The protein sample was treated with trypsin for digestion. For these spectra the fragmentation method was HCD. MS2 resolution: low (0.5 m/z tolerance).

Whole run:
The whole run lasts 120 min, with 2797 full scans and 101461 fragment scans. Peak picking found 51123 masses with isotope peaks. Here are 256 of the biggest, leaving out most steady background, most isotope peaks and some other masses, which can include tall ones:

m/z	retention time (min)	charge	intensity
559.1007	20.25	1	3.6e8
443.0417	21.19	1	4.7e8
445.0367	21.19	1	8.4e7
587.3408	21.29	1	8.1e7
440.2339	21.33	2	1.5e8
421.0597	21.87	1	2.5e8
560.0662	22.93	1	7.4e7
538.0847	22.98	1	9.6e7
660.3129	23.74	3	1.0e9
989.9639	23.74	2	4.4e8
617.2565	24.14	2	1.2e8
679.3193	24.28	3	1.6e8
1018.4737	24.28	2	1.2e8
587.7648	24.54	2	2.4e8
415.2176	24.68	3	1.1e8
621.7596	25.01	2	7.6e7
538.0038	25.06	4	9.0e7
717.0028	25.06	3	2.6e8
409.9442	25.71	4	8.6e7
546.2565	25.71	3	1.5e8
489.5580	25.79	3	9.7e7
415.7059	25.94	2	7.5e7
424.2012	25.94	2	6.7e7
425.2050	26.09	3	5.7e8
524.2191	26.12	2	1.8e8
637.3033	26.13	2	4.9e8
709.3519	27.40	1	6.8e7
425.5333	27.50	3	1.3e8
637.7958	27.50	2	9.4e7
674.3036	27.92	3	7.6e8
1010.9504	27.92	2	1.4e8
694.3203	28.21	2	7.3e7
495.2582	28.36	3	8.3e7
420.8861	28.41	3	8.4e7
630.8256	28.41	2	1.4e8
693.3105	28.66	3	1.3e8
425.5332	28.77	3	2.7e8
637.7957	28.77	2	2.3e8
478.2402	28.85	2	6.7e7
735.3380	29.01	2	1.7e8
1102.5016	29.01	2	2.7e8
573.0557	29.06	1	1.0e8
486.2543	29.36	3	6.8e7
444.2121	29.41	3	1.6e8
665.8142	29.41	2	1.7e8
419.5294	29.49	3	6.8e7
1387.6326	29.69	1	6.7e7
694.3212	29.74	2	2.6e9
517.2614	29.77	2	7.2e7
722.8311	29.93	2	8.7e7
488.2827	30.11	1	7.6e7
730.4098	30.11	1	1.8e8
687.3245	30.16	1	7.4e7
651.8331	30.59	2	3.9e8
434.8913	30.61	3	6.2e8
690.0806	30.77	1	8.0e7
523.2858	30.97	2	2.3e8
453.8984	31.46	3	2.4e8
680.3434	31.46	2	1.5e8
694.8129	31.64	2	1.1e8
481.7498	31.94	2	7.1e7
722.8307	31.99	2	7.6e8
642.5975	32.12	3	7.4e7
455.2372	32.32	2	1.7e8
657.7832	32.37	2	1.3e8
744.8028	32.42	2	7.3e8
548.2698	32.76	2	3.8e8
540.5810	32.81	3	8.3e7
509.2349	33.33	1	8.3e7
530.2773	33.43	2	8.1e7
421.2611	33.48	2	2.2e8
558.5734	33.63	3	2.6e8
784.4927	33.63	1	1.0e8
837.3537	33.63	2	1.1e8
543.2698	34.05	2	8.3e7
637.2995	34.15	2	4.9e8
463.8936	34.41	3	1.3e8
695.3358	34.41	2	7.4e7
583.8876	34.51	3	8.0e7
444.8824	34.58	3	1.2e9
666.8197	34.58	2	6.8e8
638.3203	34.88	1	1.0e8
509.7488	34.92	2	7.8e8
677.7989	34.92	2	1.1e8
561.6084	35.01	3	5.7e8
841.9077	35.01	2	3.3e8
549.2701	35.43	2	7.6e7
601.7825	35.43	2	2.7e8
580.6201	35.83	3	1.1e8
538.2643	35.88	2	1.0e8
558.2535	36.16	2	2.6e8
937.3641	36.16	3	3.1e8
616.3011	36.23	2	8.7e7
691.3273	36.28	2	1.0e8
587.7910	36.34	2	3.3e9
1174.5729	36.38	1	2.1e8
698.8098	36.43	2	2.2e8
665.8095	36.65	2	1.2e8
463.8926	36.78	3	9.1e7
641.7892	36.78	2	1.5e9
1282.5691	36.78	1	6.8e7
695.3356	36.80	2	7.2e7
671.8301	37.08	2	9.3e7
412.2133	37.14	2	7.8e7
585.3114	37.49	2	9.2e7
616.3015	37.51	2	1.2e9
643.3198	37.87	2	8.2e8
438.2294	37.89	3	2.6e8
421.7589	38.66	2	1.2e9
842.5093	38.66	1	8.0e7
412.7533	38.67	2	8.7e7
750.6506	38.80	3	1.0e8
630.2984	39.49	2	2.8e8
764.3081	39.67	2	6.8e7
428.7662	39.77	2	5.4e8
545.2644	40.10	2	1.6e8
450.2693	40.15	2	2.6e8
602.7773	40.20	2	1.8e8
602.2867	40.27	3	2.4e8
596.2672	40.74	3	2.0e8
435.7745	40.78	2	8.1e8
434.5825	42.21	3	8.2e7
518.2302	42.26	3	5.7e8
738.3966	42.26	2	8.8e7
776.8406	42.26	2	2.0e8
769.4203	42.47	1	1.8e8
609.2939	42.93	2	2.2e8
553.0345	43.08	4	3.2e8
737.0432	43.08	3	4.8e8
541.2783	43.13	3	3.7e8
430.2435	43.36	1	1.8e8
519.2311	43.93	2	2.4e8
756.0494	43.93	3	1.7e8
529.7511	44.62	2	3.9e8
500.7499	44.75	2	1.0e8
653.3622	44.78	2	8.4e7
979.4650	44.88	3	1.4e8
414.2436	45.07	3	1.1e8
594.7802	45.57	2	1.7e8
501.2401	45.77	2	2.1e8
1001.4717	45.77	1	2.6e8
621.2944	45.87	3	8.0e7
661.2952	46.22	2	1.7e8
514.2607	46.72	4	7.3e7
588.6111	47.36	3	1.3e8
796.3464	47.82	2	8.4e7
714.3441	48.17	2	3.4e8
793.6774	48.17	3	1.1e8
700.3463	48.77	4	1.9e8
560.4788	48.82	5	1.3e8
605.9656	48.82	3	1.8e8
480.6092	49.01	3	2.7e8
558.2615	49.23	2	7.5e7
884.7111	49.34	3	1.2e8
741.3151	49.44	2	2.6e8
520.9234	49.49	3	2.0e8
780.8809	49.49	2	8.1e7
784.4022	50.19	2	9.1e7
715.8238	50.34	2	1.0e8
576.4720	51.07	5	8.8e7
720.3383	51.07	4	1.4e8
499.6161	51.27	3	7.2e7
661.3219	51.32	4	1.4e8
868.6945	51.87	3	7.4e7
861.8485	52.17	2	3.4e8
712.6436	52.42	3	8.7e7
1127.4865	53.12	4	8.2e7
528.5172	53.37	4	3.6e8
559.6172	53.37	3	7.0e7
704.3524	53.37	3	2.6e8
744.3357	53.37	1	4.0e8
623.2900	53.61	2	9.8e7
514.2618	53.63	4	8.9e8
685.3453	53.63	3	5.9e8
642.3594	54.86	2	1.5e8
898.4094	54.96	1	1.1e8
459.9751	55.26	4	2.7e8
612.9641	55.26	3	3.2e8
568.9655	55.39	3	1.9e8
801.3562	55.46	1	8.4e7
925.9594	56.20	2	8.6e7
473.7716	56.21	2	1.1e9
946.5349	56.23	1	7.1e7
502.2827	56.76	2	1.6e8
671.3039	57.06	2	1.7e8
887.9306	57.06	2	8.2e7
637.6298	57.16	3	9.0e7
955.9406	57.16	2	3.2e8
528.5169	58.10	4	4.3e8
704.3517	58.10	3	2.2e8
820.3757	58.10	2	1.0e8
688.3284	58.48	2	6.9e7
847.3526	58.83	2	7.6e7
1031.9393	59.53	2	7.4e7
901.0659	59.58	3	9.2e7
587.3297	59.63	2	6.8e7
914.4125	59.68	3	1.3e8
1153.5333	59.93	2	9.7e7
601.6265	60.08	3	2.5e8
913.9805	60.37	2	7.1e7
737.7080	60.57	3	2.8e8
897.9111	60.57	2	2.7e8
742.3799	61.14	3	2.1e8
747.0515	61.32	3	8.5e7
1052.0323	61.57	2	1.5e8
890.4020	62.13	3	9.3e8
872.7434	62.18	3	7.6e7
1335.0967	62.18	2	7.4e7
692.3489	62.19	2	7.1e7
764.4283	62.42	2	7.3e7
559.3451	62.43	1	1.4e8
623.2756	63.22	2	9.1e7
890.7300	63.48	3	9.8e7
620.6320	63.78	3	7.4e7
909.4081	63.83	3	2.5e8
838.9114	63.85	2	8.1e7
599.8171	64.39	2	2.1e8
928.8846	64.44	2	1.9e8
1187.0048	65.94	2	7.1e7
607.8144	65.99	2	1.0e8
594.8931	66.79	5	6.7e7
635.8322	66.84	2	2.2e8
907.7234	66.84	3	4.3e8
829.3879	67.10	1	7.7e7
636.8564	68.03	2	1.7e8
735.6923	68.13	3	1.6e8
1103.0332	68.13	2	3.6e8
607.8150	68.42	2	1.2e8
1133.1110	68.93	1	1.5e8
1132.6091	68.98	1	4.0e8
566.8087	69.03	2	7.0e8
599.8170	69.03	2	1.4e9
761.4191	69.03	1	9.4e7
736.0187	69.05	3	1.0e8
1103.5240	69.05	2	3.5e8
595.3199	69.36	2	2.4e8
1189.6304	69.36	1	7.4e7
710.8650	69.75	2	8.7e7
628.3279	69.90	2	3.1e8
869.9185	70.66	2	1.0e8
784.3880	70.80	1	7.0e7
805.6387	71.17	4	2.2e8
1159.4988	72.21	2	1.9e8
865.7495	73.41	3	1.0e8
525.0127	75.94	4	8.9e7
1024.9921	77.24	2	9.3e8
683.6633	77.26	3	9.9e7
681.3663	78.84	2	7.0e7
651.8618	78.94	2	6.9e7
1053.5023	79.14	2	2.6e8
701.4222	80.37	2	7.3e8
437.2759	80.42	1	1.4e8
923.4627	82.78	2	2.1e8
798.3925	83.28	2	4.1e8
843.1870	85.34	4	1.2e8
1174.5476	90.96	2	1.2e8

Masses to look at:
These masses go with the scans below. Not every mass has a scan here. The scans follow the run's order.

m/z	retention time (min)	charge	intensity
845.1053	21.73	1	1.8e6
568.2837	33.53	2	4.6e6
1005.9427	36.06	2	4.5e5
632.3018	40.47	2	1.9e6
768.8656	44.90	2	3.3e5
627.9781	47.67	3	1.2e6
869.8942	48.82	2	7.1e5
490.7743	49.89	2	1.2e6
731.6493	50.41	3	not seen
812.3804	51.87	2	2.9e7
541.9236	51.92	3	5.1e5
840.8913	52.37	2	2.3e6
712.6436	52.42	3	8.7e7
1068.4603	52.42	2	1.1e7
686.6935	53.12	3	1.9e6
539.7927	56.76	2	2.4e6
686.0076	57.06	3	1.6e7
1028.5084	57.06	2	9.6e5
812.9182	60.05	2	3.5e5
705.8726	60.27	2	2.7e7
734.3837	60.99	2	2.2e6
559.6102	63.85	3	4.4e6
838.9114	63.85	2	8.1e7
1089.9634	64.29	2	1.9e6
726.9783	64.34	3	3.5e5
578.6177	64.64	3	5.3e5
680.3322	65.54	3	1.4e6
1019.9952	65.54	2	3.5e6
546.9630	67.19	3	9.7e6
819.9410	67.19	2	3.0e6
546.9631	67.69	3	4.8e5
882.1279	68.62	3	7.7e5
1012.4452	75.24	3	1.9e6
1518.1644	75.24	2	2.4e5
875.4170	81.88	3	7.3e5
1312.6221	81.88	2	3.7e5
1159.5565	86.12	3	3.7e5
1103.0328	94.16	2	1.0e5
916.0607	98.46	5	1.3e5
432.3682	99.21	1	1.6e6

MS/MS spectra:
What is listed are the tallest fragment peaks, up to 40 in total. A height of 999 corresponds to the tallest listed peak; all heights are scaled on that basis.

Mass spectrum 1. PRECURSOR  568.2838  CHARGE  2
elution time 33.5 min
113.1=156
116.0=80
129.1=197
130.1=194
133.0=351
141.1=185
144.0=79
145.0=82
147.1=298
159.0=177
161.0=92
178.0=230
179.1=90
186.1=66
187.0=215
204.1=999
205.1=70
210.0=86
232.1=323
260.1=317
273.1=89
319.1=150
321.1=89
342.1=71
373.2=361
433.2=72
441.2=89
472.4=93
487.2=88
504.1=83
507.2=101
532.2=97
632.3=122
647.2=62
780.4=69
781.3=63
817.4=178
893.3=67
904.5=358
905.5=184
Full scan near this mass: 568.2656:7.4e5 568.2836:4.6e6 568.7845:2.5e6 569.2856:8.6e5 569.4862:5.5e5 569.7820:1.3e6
Annotation: 204.1: a2, 373.2: y3, 904.5: y8, 133.0: a1, 232.1: b2, 260.1: y2, 147.1: y1, 129.1: y1-H2O, 905.5: y8 13C, 817.4: y7, 319.1: b3, 632.3: y5, 472.4: y4, 487.2: b5-NH3, 504.1: b5, 647.2: b6-NH3
Suggested sequence: C(cam)ASGQC(cam)VLIK
Certainty: 0.99

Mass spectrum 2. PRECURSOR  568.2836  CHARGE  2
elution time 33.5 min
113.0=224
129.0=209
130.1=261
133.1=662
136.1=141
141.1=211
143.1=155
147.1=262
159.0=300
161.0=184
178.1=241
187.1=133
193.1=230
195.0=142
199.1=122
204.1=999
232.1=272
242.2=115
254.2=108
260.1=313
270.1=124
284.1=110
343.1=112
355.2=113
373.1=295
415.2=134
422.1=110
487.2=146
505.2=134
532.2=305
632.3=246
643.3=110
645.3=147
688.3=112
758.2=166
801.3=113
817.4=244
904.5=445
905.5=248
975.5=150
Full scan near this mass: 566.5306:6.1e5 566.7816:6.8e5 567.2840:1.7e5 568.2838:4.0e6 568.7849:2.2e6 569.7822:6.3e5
The same precursor as scan 1 and at about the same time. The peaks in common include scan 1's b2, y1, y2, y3, y5, y7 and y8.
Annotation: 204.1: a2, 133.1: a1, 904.5: y8, 260.1: y2, 373.1: y3, 232.1: b2, 147.1: y1, 130.1: y1-NH3, 905.5: y8 13C, 632.3: y5, 817.4: y7, 129.0: y1-H2O, 975.5: y9, 487.2: b5-NH3, 242.2: y2-H2O, 355.2: y3-H2O
Suggested sequence: C(cam)ASGQC(cam)VLIK
Certainty: 0.99

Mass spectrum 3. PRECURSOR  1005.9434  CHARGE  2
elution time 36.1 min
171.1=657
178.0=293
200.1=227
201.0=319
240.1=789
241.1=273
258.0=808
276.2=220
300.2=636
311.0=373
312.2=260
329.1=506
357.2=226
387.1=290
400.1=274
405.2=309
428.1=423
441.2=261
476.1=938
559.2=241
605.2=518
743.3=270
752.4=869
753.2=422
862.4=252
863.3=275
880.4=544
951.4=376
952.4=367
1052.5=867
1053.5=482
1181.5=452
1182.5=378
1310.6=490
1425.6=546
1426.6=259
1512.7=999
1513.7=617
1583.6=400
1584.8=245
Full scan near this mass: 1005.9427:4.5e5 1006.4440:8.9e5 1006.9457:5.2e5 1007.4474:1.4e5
Annotation: 1512.7: y13, 476.1: y4, 752.4: y6, 1052.5: y9, 171.1: b2, 300.2: b3, 1513.7: y13 13C, 1425.6: y12, 880.4: y7, 605.2: y5, 1310.6: y11, 1053.5: y9 13C, 1181.5: y10, 428.1: b4, 753.2: y6 13C, 1583.6: y14, 1182.5: y10 13C, 951.4: y8, 405.2: y3, 387.1: y3-H2O, 863.3: y7-NH3, 400.1: a4, 1426.6: y12 13C, 862.4: y7-H2O, 1584.8: y14 13C, 276.2: y2
Suggested sequence: VAEQASDEETAQFEAEEK
Certainty: 0.99

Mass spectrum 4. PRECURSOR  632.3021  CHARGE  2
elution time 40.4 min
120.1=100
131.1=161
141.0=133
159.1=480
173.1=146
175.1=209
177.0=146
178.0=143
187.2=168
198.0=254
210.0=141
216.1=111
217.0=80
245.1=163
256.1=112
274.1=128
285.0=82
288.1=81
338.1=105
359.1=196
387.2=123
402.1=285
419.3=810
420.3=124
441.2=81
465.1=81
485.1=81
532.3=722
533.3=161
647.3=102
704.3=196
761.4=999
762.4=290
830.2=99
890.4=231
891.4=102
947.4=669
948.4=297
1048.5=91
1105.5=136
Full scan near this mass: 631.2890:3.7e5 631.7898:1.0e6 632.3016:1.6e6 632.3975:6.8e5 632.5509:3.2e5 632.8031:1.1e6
Annotation: 761.4: y7, 419.3: y3, 532.3: y4, 947.4: y9, 159.1: b2, 948.4: y9 13C, 762.4: y7 13C, 402.1: y3-NH3, 198.0: b3-H2O, 890.4: y8, 175.1: y1, 704.3: y6, 131.1: a2, 533.3: y4 13C, 1105.5: y11, 141.0: b2-H2O, 420.3: y3 13C, 216.1: b3, 647.3: y5, 891.4: y8 13C, 120.1: F immonium, 1048.5: y10, 485.1: b6-H2O
Suggested sequence: GTGTGEGGDIPFR
Certainty: 0.99

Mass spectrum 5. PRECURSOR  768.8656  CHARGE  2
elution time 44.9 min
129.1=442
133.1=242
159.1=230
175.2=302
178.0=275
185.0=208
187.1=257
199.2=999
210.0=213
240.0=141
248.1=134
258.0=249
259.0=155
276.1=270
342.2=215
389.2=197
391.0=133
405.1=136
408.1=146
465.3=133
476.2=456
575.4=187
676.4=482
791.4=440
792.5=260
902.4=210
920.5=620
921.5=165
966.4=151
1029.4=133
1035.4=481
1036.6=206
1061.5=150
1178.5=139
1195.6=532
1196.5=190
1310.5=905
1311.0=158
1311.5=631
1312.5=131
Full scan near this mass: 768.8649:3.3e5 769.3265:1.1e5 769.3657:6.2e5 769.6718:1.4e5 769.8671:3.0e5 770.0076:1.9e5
Annotation: 199.2: a2, 1310.5: y11, 920.5: y8, 1195.6: y10, 676.4: y6, 1035.4: y9, 476.2: y4, 791.4: y7, 175.2: y1, 792.5: y7 13C, 342.2: b3, 902.4: y8-H2O, 1036.6: y9 13C, 389.2: y3, 1196.5: y10 13C, 575.4: y5, 921.5: y8 13C, 1061.5: b9, 1178.5: y10-NH3
Suggested sequence: LLDC(cam)DEDTVSTIR
Certainty: 0.99

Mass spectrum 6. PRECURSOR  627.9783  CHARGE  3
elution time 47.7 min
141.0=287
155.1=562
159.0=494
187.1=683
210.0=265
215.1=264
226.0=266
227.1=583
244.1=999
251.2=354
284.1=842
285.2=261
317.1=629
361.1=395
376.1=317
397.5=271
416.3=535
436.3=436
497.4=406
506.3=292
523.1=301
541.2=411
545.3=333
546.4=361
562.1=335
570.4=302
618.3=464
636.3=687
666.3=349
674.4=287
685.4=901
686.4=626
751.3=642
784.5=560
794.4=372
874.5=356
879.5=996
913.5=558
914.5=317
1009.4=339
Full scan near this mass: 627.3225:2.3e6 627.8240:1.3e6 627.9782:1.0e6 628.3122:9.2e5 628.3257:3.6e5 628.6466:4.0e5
Annotation: 879.5: b9, 636.3: b6, 751.3: b7, 317.1: y3, 416.3: y4, 436.3: b4, 874.5: y8, 251.2: b2, 545.3: y5, 376.1: b7++, 506.3: b5-NH3, 674.4: y6
Suggested sequence: HLQGSLDAGEEAEEVGLK
Certainty: 0.99

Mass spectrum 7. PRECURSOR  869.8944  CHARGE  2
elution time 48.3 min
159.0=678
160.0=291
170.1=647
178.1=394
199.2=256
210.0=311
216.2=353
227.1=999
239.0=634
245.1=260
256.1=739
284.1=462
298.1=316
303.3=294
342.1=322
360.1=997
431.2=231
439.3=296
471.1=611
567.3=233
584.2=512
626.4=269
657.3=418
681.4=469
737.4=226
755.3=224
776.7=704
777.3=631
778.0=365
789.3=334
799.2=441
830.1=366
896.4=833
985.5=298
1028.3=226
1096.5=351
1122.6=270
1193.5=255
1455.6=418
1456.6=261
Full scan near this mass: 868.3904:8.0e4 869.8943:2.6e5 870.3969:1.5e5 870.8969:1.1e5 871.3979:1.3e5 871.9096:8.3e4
Annotation: 360.1: y3, 256.1: a2, 776.7: y14++, 284.1: b2, 657.3: y6, 1455.6: y13, 985.5: y9, 1456.6: y13 13C, 245.1: y2-H2O, 431.2: y4
Suggested sequence: WPPEDEISKPEAPED
Certainty: 0.90

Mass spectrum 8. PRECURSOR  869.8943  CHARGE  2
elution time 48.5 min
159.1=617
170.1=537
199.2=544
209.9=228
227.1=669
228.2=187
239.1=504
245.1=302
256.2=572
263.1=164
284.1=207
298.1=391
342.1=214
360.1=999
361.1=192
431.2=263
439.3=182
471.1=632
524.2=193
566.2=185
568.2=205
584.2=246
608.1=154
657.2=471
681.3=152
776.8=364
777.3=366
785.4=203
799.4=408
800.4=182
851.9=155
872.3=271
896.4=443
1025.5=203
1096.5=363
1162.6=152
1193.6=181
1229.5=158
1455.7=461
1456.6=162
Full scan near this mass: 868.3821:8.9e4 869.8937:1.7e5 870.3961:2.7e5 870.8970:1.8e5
Same precursor as scan 7 and at about the same time. Recurring here: that scan's b2, y3, y4, y6 and y13.
Annotation: 360.1: y3, 256.2: a2, 657.2: y6, 1455.7: y13, 777.3: y14++, 245.1: y2-H2O, 872.3: y8, 431.2: y4, 342.1: y3-H2O, 284.1: b2, 785.4: y7, 361.1: y3 13C, 263.1: y2, 1456.6: y13 13C, 1229.5: y11, 1162.6: b10-NH3
Suggested sequence: WPPEDEISKPEAPED
Certainty: 0.99

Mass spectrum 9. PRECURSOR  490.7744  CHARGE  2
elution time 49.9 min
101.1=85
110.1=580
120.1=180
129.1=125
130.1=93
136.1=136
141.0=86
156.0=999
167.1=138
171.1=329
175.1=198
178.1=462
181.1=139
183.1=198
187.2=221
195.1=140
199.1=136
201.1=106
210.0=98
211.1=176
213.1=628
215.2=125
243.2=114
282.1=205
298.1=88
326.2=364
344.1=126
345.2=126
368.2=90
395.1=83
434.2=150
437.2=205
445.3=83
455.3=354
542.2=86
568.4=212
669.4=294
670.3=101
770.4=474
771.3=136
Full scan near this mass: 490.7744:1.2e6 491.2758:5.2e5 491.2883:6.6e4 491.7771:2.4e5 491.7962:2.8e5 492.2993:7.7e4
Annotation: 156.0: y1, 213.1: y2, 110.1: H immonium, 770.4: y7, 326.2: y3, 455.3: y4, 669.4: y6, 568.4: y5, 183.1: a2, 211.1: b2, 434.2: y8++, 195.1: y2-H2O, 771.3: y7 13C, 670.3: y6 13C, 395.1: b4-H2O
Suggested sequence: LPTTLELGH
Certainty: 0.99

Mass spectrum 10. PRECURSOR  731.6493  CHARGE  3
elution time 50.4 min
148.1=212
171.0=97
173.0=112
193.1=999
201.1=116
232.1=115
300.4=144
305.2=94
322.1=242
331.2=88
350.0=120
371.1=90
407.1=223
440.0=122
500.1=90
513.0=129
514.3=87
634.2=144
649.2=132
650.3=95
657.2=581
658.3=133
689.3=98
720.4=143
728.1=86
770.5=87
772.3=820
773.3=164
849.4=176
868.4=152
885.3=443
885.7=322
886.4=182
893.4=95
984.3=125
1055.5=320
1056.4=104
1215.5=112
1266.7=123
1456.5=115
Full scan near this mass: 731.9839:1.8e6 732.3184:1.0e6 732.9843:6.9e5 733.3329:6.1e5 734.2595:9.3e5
Annotation: 193.1: a1, 772.3: y7, 657.2: y6, 885.3: y8, 1055.5: y10, 322.1: a2, 407.1: b3, 849.4: b7, 773.3: y7 13C, 868.4: y8-NH3 or b15-H2O++, 720.4: b6, 658.3: y6 13C, 649.2: b5, 440.0: y4, 350.0: b2, 232.1: y2, 1456.5: y13-NH3, 1215.5: y11, 1056.4: y10 13C, 500.1: y9++
Suggested sequence: (cam)-YEGLEAEEC(cam)GILDGC(cam)AHGR
Certainty: 0.70
Runners-up: something else (0.30)

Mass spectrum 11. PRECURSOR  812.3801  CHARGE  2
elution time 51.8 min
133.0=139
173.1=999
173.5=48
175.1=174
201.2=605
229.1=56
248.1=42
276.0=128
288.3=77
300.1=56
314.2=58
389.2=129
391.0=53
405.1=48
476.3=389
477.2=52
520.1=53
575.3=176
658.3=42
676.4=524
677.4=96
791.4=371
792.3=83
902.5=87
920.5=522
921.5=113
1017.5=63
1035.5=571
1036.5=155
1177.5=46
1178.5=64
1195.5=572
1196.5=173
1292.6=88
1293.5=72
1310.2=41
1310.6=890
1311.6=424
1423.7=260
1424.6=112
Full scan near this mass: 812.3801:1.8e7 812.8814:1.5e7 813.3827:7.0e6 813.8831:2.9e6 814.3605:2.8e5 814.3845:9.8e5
Against scan 5, this peptide measures about 87.03 Da heavier. Recurring here: that scan's y4, y5, y6, y7, y8, y9, y10 and y11.
Annotation: 173.1: a2, 1310.6: y11, 201.2: b2, 1195.5: y10, 1035.5: y9, 676.4: y6, 920.5: y8, 1311.6: y11 13C, 476.3: y4, 791.4: y7, 1423.7: y12, 575.3: y5, 175.1: y1, 1196.5: y10 13C, 1036.5: y9 13C, 389.2: y3, 921.5: y8 13C, 1424.6: y12 13C, 677.4: y6 13C, 1292.6: y11-H2O, 902.5: y8-H2O, 792.3: y7 13C, 288.3: y2, 1178.5: y10-NH3, 1017.5: y9-H2O, 314.2: b3, 477.2: y4 13C, 1177.5: y10-H2O, 658.3: y6-H2O
Suggested sequence: SLLDC(cam)DEDTVSTIR
Certainty: 0.99

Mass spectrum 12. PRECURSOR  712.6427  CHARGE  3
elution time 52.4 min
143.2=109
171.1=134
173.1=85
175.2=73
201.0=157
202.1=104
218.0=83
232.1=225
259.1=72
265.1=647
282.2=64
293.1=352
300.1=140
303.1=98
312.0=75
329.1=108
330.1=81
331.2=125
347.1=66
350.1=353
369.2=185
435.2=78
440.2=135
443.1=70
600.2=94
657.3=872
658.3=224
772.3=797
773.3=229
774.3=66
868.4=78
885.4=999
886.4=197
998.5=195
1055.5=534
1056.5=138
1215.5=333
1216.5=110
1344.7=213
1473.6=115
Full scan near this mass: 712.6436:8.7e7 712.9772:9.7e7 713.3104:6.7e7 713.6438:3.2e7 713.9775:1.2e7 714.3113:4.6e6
Annotation: 885.4: y8, 657.3: y6, 772.3: y7, 265.1: a2, 1055.5: y10, 350.1: b3, 293.1: b2, 1215.5: y11, 773.3: y7 13C, 232.1: y2, 658.3: y6 13C, 1344.7: y12, 886.4: y8 13C, 998.5: y9, 369.2: y3, 1056.5: y10 13C, 440.2: y4, 1473.6: y13, 1216.5: y11 13C, 329.1: y6++, 600.2: y5, 435.2: a4, 868.4: y8-NH3, 175.2: y1
Suggested sequence: YEGLEAEEC(cam)GILDGC(cam)AHGR
Certainty: 0.99

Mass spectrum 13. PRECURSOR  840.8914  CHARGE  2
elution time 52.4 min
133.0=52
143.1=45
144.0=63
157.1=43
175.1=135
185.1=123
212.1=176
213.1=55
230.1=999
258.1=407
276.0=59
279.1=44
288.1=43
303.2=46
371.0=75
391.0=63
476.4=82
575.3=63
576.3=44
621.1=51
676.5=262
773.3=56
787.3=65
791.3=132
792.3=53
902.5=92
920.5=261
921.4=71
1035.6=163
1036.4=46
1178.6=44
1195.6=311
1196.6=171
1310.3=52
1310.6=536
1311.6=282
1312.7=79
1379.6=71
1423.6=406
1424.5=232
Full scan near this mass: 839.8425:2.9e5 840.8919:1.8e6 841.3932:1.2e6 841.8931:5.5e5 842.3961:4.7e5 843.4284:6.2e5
Relative to scan 11, this peptide measures about 57.02 Da heavier. Recurring here: that scan's y5, y6, y7, y8, y9, y10, y11 and y12. Moved by the same mass: that scan's b2 to 258.1.
Annotation: 230.1: a2, 1310.6: y11, 258.1: b2, 1423.6: y12, 1195.6: y10, 1311.6: y11 13C, 676.5: y6, 920.5: y8, 1424.5: y12 13C, 1196.6: y10 13C, 1035.6: y9, 175.1: y1, 791.3: y7, 902.5: y8-H2O, 476.4: y4, 921.4: y8 13C, 575.3: y5, 773.3: y7-H2O, 792.3: y7 13C, 1036.4: y9 13C, 1178.6: y10-NH3, 288.1: y2, 157.1: y1-H2O
Suggested sequence: (cam)-SLLDC(cam)DEDTVSTIR
Certainty: 0.60
Runners-up: something else (0.40)

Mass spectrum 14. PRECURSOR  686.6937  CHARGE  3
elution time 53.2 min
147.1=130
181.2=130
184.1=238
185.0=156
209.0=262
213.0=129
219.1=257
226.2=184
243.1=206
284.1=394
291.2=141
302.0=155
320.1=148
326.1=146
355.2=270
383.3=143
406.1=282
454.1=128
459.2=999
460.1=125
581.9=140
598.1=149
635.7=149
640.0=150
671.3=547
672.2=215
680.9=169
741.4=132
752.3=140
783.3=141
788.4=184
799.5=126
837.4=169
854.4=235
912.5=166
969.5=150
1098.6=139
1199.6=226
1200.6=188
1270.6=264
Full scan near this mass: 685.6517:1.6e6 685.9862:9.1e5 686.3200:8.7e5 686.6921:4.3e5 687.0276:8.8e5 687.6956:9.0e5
Annotation: 459.2: y4, 671.3: y6, 406.1: b3, 1270.6: y11, 1199.6: y10, 243.1: b2, 1200.6: y10 13C, 226.2: b2-NH3, 788.4: b7, 680.9: parent-H2O+++, 912.5: y8, 635.7: y11++, 1098.6: y9, 147.1: y1, 799.5: y7, 460.1: y4 13C
Suggested sequence: NKYPDAVATWLKPDPSQK
Certainty: 0.99

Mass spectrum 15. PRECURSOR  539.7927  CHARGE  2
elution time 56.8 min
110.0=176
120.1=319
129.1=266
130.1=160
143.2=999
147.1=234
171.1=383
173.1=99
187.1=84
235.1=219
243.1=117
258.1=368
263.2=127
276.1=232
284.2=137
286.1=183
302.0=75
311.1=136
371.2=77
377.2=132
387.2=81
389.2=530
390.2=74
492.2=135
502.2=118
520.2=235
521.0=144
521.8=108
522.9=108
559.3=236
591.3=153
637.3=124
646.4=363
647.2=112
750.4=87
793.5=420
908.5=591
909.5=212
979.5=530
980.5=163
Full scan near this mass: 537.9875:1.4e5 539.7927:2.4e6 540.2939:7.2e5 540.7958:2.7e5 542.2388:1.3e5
Annotation: 143.2: a2, 908.5: y8, 979.5: y9, 389.2: y3, 793.5: y7, 171.1: b2, 258.1: a3, 646.4: y6, 120.1: F immonium, 129.1: y1-H2O, 559.3: y5, 520.2: b5, 147.1: y1, 276.1: y2, 909.5: y8 13C, 286.1: b3, 980.5: y9 13C, 502.2: b5-H2O or y4, 647.2: y6 13C, 371.2: y3-H2O, 390.2: y3 13C
Suggested sequence: VADFSGLLEK
Certainty: 0.99

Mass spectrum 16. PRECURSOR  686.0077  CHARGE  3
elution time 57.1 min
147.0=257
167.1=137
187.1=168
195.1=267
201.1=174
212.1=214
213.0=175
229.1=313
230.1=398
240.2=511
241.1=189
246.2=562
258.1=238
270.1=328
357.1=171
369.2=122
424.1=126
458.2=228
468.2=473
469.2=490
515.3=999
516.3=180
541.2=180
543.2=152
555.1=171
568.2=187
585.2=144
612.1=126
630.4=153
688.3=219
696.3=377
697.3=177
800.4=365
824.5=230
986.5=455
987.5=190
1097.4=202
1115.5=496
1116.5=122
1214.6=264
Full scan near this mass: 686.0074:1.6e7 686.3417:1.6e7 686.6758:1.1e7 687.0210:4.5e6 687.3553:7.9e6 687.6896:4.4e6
Annotation: 515.3: y5, 246.2: y2, 240.2: b2-H2O, 1115.5: y11, 469.2: b4-NH3, 468.2: b4-H2O, 986.5: y10, 230.1: a2, 696.3: b6-H2O, 800.4: y8, 229.1: y2-NH3, 1214.6: y12, 147.0: y1, 258.1: b2, 458.2: y4, 987.5: y10 13C, 568.2: b5-NH3, 516.3: y5 13C, 630.4: y6, 585.2: b5, 1116.5: y11 13C
Suggested sequence: QELDVEKVEGELGDGPDVK
Certainty: 0.99

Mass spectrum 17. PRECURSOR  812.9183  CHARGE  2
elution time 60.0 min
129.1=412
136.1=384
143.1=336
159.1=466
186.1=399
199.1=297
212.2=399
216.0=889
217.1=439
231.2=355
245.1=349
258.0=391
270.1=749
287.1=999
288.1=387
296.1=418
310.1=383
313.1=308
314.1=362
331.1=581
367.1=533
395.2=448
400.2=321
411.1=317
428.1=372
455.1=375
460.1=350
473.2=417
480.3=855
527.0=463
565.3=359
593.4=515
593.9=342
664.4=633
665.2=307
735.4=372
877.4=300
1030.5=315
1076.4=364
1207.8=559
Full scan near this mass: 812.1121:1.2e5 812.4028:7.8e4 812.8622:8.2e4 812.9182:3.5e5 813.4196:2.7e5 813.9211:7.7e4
Annotation: 216.0: b2, 331.1: b3, 1207.8: b13, 473.2: b5, 455.1: b5-H2O, 314.1: b3-NH3, 313.1: b3-H2O, 199.1: b2-NH3
Suggested sequence: NTDAAAALLASHAIQGT
Certainty: 0.85
Runners-up: something else (0.15)

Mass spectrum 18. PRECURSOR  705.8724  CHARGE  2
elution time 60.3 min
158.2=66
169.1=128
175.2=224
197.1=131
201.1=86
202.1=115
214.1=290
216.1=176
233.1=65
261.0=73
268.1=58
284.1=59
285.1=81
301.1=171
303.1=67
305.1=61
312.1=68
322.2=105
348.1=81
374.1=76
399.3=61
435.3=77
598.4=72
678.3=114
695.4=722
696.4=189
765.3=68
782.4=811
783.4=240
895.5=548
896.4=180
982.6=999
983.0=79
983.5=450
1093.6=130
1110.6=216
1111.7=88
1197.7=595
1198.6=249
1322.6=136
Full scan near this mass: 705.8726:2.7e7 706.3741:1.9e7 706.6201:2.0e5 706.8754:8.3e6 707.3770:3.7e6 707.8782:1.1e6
Annotation: 982.6: y8, 782.4: y6, 695.4: y5, 1197.7: y10, 895.5: y7, 214.1: b2, 1198.6: y10 13C, 783.4: y6 13C, 175.2: y1, 1110.6: y9, 696.4: y5 13C, 896.4: y7 13C, 301.1: b3, 197.1: b2-NH3, 1093.6: y9-NH3, 678.3: y5-NH3, 322.2: y2, 1111.7: y9 13C, 435.3: y3, 598.4: y4, 765.3: y6-NH3, 158.2: y1-NH3, 305.1: y2-NH3, 284.1: b3-NH3
Suggested sequence: VNSQSLSPYLFR
Certainty: 0.99

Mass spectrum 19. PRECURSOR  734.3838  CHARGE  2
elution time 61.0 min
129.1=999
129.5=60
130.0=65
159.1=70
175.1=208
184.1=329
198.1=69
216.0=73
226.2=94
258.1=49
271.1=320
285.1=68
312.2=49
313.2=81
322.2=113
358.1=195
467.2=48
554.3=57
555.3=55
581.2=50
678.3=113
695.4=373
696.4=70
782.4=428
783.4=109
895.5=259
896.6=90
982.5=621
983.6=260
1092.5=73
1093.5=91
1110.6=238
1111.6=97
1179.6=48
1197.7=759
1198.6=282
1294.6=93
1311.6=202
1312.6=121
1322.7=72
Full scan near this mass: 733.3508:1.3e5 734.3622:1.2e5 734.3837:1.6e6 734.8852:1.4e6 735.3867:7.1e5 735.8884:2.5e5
Relative to scan 18, this peptide measures about 57.02 Da heavier. Shared peaks include that scan's y1, y2, y5, y6, y7, y8, y9 and y10. Moved by the same mass: scan 18's b2 to 271.1, b3 to 358.1.
Annotation: 129.1: a1, 1197.7: y10, 982.5: y8, 782.4: y6, 695.4: y5, 271.1: b2, 1198.6: y10 13C, 983.6: y8 13C, 895.5: y7, 1110.6: y9, 175.1: y1, 1311.6: y11, 358.1: b3, 1312.6: y11 13C, 322.2: y2, 678.3: y5-NH3, 783.4: y6 13C, 1111.6: y9 13C, 1294.6: y11-NH3, 1093.5: y9-NH3, 896.6: y7 13C, 1092.5: y9-H2O, 696.4: y5 13C, 581.2: y4-NH3, 1179.6: y10-H2O
Suggested sequence: (cam)-VNSQSLSPYLFR
Certainty: 0.85
Runners-up: something else (0.15)

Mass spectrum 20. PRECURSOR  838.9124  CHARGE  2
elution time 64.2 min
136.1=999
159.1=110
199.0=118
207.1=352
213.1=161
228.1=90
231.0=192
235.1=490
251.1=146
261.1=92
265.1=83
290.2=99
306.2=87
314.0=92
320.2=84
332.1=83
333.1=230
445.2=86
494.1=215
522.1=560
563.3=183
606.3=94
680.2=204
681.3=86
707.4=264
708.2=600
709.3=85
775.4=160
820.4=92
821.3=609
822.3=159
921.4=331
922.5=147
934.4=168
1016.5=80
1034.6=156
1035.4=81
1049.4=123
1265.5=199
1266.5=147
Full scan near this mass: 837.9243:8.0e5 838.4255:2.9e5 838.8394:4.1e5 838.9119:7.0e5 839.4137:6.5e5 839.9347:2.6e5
Annotation: 235.1: b2, 207.1: a2, 921.4: y8, 707.4: y6, 333.1: y2, 1034.6: y9, 922.5: y8 13C, 159.1: W immonium, 606.3: y5, 820.4: y7, 306.2: b3, 445.2: y3-NH3, 1035.4: y9 13C, 1016.5: y9-H2O
Suggested sequence: YAASSYLTLTGSEWK
Certainty: 0.99

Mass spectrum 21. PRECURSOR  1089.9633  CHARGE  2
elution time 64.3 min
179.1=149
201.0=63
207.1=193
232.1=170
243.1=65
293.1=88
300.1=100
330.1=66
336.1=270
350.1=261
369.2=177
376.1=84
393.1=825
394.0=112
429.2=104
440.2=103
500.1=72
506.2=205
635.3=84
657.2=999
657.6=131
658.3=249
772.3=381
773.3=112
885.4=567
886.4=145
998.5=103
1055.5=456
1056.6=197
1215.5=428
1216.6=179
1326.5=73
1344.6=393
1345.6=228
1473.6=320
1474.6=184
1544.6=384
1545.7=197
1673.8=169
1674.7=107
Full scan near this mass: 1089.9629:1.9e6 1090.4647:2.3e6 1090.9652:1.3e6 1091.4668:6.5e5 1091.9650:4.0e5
Against scan 12, this peptide measures about 43.01 Da heavier. Shared peaks include that scan's y6, y7, y8, y9, y10, y11, y12 and y13. Shifted by that mass: scan 12's b2 to 336.1, b3 to 393.1.
Annotation: 657.2: y6, 393.1: b3, 885.4: y8, 1055.5: y10, 1215.5: y11, 1344.6: y12, 1544.6: y14, 772.3: y7, 1473.6: y13, 336.1: b2, 1345.6: y12 13C, 506.2: b4, 1056.6: y10 13C, 1545.7: y14 13C, 207.1: b1, 1474.6: y13 13C, 1216.6: y11 13C, 369.2: y3, 232.1: y2, 1673.8: y15, 179.1: a1, 886.4: y8 13C, 394.0: b3 13C, 773.3: y7 13C, 1674.7: y15 13C, 998.5: y9, 440.2: y4, 376.1: b3-NH3, 635.3: b5, 1326.5: y12-H2O, 500.1: y9++
Suggested sequence: (carb)-YEGLEAEEC(cam)GILDGC(cam)AHGR
Certainty: 0.85
Runners-up: something else (0.15)

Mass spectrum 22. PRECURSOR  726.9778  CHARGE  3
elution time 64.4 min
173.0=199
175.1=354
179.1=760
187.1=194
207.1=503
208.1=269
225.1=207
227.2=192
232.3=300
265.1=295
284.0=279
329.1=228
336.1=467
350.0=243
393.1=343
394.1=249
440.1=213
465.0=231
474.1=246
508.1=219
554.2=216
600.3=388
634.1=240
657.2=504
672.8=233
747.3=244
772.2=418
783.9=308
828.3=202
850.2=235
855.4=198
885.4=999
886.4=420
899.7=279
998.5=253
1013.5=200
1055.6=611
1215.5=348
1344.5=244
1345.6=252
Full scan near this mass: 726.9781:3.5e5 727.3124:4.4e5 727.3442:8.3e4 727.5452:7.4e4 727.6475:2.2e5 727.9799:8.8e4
The same neutral mass as scan 21, at another charge and at about the same time. Shared peaks include that scan's y4, y6, y7, y8, y9, y10, y11 and y12.
Annotation: 885.4: y8, 179.1: a1, 1055.6: y10, 657.2: y6, 207.1: b1, 336.1: b2, 886.4: y8 13C, 772.2: y7, 600.3: y5, 175.1: y1, 1215.5: y11, 393.1: b3, 232.3: y2, 998.5: y9, 1345.6: y12 13C, 1344.5: y12, 672.8: y12++, 329.1: y6++, 554.2: b9-H2O++ or b9-NH3++, 440.1: y4, 828.3: y15-H2O++
Suggested sequence: (carb)-YEGLEAEEC(cam)GILDGC(cam)AHGR
Certainty: 0.90

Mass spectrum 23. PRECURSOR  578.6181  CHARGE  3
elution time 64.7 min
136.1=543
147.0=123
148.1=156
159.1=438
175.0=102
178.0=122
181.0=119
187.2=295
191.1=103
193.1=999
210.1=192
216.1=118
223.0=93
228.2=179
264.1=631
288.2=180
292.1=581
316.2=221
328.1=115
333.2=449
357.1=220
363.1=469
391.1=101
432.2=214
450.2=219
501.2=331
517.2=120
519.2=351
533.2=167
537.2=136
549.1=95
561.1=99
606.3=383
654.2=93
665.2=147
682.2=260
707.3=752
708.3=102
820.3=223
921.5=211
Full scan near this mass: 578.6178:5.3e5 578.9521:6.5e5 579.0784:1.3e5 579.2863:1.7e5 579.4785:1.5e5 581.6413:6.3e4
Relative to scan 20, this peptide measures about 57.02 Da heavier. The peaks in common include scan 20's y2, y5, y6, y7 and y8. Shifted by that mass: that scan's b2 to 292.1, b3 to 363.1.
Annotation: 193.1: a1, 707.3: y6, 264.1: a2, 292.1: b2, 136.1: Y immonium, 363.1: b3, 333.2: y2, 159.1: W immonium, 606.3: y5, 519.2: b5-H2O, 682.2: b6-H2O, 820.3: y7, 316.2: y2-NH3, 450.2: b4, 432.2: b4-H2O, 921.5: y8, 537.2: b5, 147.0: y1, 708.3: y6 13C, 549.1: y4
Suggested sequence: (cam)-YAASSYLTLTGSEWK
Certainty: 0.75
Runners-up: something else (0.25)

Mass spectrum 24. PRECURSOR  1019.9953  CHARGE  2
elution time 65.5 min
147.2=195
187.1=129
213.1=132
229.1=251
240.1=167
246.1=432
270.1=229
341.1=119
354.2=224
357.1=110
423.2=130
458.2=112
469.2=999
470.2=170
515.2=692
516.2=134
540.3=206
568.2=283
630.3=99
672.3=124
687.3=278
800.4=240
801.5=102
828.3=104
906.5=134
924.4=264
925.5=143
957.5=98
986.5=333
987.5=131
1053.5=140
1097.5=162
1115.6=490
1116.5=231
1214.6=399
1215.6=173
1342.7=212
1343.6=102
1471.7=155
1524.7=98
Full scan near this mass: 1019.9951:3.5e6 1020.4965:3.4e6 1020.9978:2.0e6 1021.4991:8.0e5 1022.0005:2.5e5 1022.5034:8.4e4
Compared with scan 16, the neutral mass is about 17.03 Da lighter. Recurring here: that scan's y2, y4, y5, y6, y8, y10, y11 and y12. Shifted by that mass: scan 16's b5 to 568.2.
Annotation: 469.2: b4, 515.2: y5, 1115.6: y11, 246.1: y2, 1214.6: y12, 986.5: y10, 568.2: b5, 687.3: y7, 924.4: b8, 229.1: y2-NH3, 800.4: y8, 1116.5: y11 13C, 354.2: b3, 1342.7: y13, 540.3: a5, 147.2: y1, 1215.6: y12 13C, 470.2: b4 13C, 1097.5: y11-H2O, 1471.7: y14, 925.5: b8 13C, 1053.5: b9, 516.2: y5 13C, 906.5: b8-H2O, 213.1: a2, 987.5: y10 13C, 458.2: y4, 801.5: y8 13C, 1343.6: y13 13C, 630.3: y6, 1524.7: b14
Suggested sequence: (pyro)-QELDVEKVEGELGDGPDVK
Certainty: 0.99

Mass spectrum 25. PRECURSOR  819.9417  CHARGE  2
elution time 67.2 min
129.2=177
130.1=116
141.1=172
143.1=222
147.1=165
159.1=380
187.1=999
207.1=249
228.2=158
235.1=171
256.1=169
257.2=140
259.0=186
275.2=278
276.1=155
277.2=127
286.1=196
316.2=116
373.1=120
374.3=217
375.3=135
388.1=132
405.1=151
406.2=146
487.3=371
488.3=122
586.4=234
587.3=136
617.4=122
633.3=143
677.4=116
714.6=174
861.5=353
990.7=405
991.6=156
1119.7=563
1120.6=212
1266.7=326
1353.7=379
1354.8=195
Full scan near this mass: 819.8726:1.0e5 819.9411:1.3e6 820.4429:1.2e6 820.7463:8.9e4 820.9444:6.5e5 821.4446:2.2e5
Annotation: 187.1: b2, 1119.7: y9, 990.7: y8, 159.1: a2, 1353.7: y11, 487.3: y4, 861.5: y7, 1266.7: y10, 275.2: y2, 586.4: y5, 374.3: y3, 1120.6: y9 13C, 286.1: b3, 1354.8: y11 13C, 714.6: y6, 147.1: y1, 991.6: y8 13C, 488.3: y4 13C, 373.1: b4, 677.4: y11++
Suggested sequence: GEVSFEEFQVLVKK
Certainty: 0.99

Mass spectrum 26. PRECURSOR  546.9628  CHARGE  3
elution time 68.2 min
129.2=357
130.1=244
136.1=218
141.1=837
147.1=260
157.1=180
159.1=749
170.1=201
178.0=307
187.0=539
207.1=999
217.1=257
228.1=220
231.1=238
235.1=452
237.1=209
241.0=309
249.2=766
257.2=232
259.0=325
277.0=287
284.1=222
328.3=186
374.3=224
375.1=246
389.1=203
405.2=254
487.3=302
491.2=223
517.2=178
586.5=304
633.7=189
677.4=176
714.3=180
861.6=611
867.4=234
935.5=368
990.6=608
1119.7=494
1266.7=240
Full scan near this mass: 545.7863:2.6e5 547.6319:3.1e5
Same neutral mass as scan 25, at another charge. Recurring here: that scan's y4, y5, y6, y7, y8, y9, y10 and y11++.
Annotation: 159.1: a2, 861.6: y7, 990.6: y8, 187.0: b2, 1119.7: y9, 129.2: y1-H2O, 586.5: y5, 487.3: y4, 147.1: y1, 1266.7: y10, 257.2: y2-H2O, 374.3: y3, 633.7: y10++ or b11++, 714.3: y6, 677.4: y11++
Suggested sequence: GEVSFEEFQVLVKK
Certainty: 0.99

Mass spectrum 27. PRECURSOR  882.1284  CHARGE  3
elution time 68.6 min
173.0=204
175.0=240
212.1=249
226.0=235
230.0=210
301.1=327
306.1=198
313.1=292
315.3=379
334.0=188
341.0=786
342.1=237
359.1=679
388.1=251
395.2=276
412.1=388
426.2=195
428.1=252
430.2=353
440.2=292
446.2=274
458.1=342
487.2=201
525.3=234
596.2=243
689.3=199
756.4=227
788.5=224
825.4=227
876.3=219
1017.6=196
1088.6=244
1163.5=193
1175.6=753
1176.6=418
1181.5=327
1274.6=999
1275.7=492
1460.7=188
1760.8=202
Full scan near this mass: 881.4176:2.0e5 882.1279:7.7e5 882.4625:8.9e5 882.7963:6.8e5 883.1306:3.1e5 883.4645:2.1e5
Annotation: 1274.6: y12, 341.0: b3-H2O, 1175.6: y11, 359.1: b3, 1275.7: y12 13C, 1176.6: y11 13C, 430.2: a4, 458.1: b4, 440.2: b4-H2O, 395.2: y7++, 388.1: y3, 1088.6: y10, 226.0: b2-H2O, 788.5: y7, 876.3: parent-H2O+++, 1760.8: y17, 689.3: y6, 1017.6: y9, 1460.7: y14
Suggested sequence: ENDVIISIN(deam)GQSVVSANDVSDVIKK
Certainty: 0.80
Runners-up: ENDVIISINGQ(deam)SVVSANDVSDVIKK (0.05)
Too few site-determining ions to place the modification firmly.

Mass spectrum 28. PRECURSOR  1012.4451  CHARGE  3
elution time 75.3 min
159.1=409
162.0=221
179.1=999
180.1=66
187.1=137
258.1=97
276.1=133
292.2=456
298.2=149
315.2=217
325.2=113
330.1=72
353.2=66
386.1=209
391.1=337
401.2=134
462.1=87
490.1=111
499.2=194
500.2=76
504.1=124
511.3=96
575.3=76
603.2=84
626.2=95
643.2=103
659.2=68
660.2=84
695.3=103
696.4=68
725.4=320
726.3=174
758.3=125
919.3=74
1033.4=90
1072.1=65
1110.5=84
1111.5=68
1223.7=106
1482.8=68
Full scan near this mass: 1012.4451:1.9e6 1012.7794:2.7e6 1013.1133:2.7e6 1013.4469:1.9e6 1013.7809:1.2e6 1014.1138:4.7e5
Annotation: 179.1: y1, 292.2: y2, 159.1: W immonium, 391.1: y3, 725.4: b6, 162.0: y1-NH3, 726.3: b6 13C, 187.1: a2, 401.2: b3, 1223.7: b10, 511.3: b4-H2O, 626.2: b5, 1110.5: b9, 1111.5: b9 13C, 1482.8: b12
Suggested sequence: DVWKPVPC(cam)QIC(cam)VC(cam)DNGNVLC(cam)DDVIC(cam)
Certainty: 0.90

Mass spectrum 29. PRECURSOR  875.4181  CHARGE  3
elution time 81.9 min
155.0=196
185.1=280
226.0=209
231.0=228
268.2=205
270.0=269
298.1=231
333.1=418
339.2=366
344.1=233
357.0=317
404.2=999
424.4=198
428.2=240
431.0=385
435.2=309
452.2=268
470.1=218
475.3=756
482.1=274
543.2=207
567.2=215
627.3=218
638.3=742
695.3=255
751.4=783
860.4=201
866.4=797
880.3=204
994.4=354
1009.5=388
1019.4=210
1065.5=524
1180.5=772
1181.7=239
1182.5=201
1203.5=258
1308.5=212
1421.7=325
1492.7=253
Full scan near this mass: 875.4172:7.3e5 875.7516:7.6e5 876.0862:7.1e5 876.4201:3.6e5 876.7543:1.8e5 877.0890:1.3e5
Annotation: 404.2: y4, 866.4: y8, 751.4: y7, 1180.5: y11, 475.3: y5, 638.3: y6, 1065.5: y10, 333.1: y3, 994.4: y9, 1421.7: y13, 1203.5: b12, 1492.7: y14, 344.1: b3, 231.0: b2, 1308.5: y12, 1019.4: b10, 880.3: y17++ or b17++
Suggested sequence: DDLSGYVDPGLALQDAQDLYAAGEK
Certainty: 0.99

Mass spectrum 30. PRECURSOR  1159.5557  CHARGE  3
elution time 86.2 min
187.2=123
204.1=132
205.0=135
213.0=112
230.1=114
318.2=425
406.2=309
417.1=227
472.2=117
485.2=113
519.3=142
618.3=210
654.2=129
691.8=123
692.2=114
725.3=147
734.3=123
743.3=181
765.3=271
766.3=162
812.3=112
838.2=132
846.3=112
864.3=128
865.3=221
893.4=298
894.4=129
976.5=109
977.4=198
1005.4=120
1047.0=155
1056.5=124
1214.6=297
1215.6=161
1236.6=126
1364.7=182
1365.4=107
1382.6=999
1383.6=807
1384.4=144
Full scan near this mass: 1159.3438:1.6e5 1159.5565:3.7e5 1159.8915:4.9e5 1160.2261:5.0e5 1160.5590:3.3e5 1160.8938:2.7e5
Annotation: 1382.6: y13, 1383.6: y13 13C, 318.2: b3, 406.2: y4, 893.4: y8, 1214.6: y11, 618.3: y6, 1215.6: y11 13C, 519.3: y5, 205.0: b2, 894.4: y8 13C, 1056.5: y9, 691.8: y13++, 1005.4: b9-NH3
Suggested sequence: GFIVFNNDDSTLSATLQTGLPAGTYC(cam)DVISGDK
Certainty: 0.90

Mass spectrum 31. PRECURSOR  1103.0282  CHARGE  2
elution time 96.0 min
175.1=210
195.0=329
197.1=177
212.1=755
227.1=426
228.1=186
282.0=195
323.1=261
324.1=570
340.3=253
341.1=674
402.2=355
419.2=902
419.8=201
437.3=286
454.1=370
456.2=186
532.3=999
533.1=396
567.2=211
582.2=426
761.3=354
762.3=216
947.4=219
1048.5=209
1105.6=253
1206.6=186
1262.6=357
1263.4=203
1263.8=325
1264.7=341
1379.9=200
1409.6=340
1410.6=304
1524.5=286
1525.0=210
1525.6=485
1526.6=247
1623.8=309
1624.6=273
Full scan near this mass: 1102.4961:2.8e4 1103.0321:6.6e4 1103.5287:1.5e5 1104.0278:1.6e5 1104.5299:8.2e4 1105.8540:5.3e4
Annotation: 532.3: y4, 419.2: y3, 212.1: b2, 341.1: b3, 324.1: b3-NH3, 582.2: b5, 454.1: b4, 1262.6: y13, 402.2: y3-NH3, 761.3: y7, 1409.6: y14, 195.0: b2-NH3, 1623.8: y16, 1410.6: y14 13C, 437.3: b4-NH3, 1524.5: y15, 1624.6: y16 13C, 323.1: b3-H2O, 762.3: y7 13C, 175.1: y1, 1263.4: y13 13C
Suggested sequence: NPELQVDFGTGTGQGGDIPFR
Certainty: 0.85
Runners-up: NPELQVDFGTGTGQGGN(deam)IPFR (0.05)

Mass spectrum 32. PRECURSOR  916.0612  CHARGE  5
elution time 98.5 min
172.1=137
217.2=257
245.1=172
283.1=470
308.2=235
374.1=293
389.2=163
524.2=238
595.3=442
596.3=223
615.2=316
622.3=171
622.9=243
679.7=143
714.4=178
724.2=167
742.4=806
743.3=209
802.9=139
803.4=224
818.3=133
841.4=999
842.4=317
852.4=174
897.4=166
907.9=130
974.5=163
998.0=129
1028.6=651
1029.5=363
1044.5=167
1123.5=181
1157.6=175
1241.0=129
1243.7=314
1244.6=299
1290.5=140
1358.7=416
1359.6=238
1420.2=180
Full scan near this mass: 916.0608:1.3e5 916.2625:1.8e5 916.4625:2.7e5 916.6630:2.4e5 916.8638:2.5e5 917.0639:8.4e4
Annotation: 1028.6: y8, 1358.7: y11, 1029.5: y8 13C, 1243.7: y10, 1244.6: y10 13C, 1359.6: y11 13C, 803.4: b7-H2O, 1420.2: y23++, 852.4: y14++, 622.3: y10++, 679.7: y11++, 1290.5: y21++, 802.9: y13++, 818.3: y6, 998.0: y16++, 1241.0: y20++
Suggested sequence: VRTDAFMPGQSFELRFLVLENEYQVFVN(deam)SKPIC(cam)QFAHR at M+2
Certainty: 0.75
Runners-up: something else (0.25)

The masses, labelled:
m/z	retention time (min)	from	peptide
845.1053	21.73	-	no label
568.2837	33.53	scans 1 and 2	C(cam)ASGQC(cam)VLIK
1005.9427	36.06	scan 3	VAEQASDEETAQFEAEEK
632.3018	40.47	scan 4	GTGTGEGGDIPFR
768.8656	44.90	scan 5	LLDC(cam)DEDTVSTIR
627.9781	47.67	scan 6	HLQGSLDAGEEAEEVGLK
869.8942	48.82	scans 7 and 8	WPPEDEISKPEAPED
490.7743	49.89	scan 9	LPTTLELGH
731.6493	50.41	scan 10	(cam)-YEGLEAEEC(cam)GILDGC(cam)AHGR (uncertain)
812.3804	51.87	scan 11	SLLDC(cam)DEDTVSTIR
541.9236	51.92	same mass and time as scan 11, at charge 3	SLLDC(cam)DEDTVSTIR
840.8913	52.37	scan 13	(cam)-SLLDC(cam)DEDTVSTIR (uncertain)
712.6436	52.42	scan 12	YEGLEAEEC(cam)GILDGC(cam)AHGR
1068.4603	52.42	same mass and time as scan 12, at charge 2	YEGLEAEEC(cam)GILDGC(cam)AHGR
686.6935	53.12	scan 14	NKYPDAVATWLKPDPSQK
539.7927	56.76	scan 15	VADFSGLLEK
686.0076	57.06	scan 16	QELDVEKVEGELGDGPDVK
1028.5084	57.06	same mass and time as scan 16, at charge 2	QELDVEKVEGELGDGPDVK
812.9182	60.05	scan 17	NTDAAAALLASHAIQGT
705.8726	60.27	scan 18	VNSQSLSPYLFR
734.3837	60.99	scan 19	(cam)-VNSQSLSPYLFR
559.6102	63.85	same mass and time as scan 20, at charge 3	YAASSYLTLTGSEWK
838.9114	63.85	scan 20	YAASSYLTLTGSEWK
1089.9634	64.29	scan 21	(carb)-YEGLEAEEC(cam)GILDGC(cam)AHGR
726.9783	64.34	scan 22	(carb)-YEGLEAEEC(cam)GILDGC(cam)AHGR
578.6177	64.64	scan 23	(cam)-YAASSYLTLTGSEWK (uncertain)
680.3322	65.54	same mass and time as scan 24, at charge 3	(pyro)-QELDVEKVEGELGDGPDVK
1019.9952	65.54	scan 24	(pyro)-QELDVEKVEGELGDGPDVK
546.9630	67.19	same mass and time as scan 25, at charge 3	GEVSFEEFQVLVKK
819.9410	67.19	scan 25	GEVSFEEFQVLVKK
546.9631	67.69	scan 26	GEVSFEEFQVLVKK
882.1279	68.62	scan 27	ENDVIISIN(deam)GQSVVSANDVSDVIKK (site uncertain)
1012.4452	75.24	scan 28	DVWKPVPC(cam)QIC(cam)VC(cam)DNGNVLC(cam)DDVIC(cam)
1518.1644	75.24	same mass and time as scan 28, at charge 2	DVWKPVPC(cam)QIC(cam)VC(cam)DNGNVLC(cam)DDVIC(cam)
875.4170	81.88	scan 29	DDLSGYVDPGLALQDAQDLYAAGEK
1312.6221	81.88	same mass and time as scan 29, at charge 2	DDLSGYVDPGLALQDAQDLYAAGEK
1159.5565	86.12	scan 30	GFIVFNNDDSTLSATLQTGLPAGTYC(cam)DVISGDK
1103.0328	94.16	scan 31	NPELQVDFGTGTGQGGDIPFR (modification uncertain)
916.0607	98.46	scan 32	VRTDAFMPGQSFELRFLVLENEYQVFVN(deam)SKPIC(cam)QFAHR at M+2 (uncertain)
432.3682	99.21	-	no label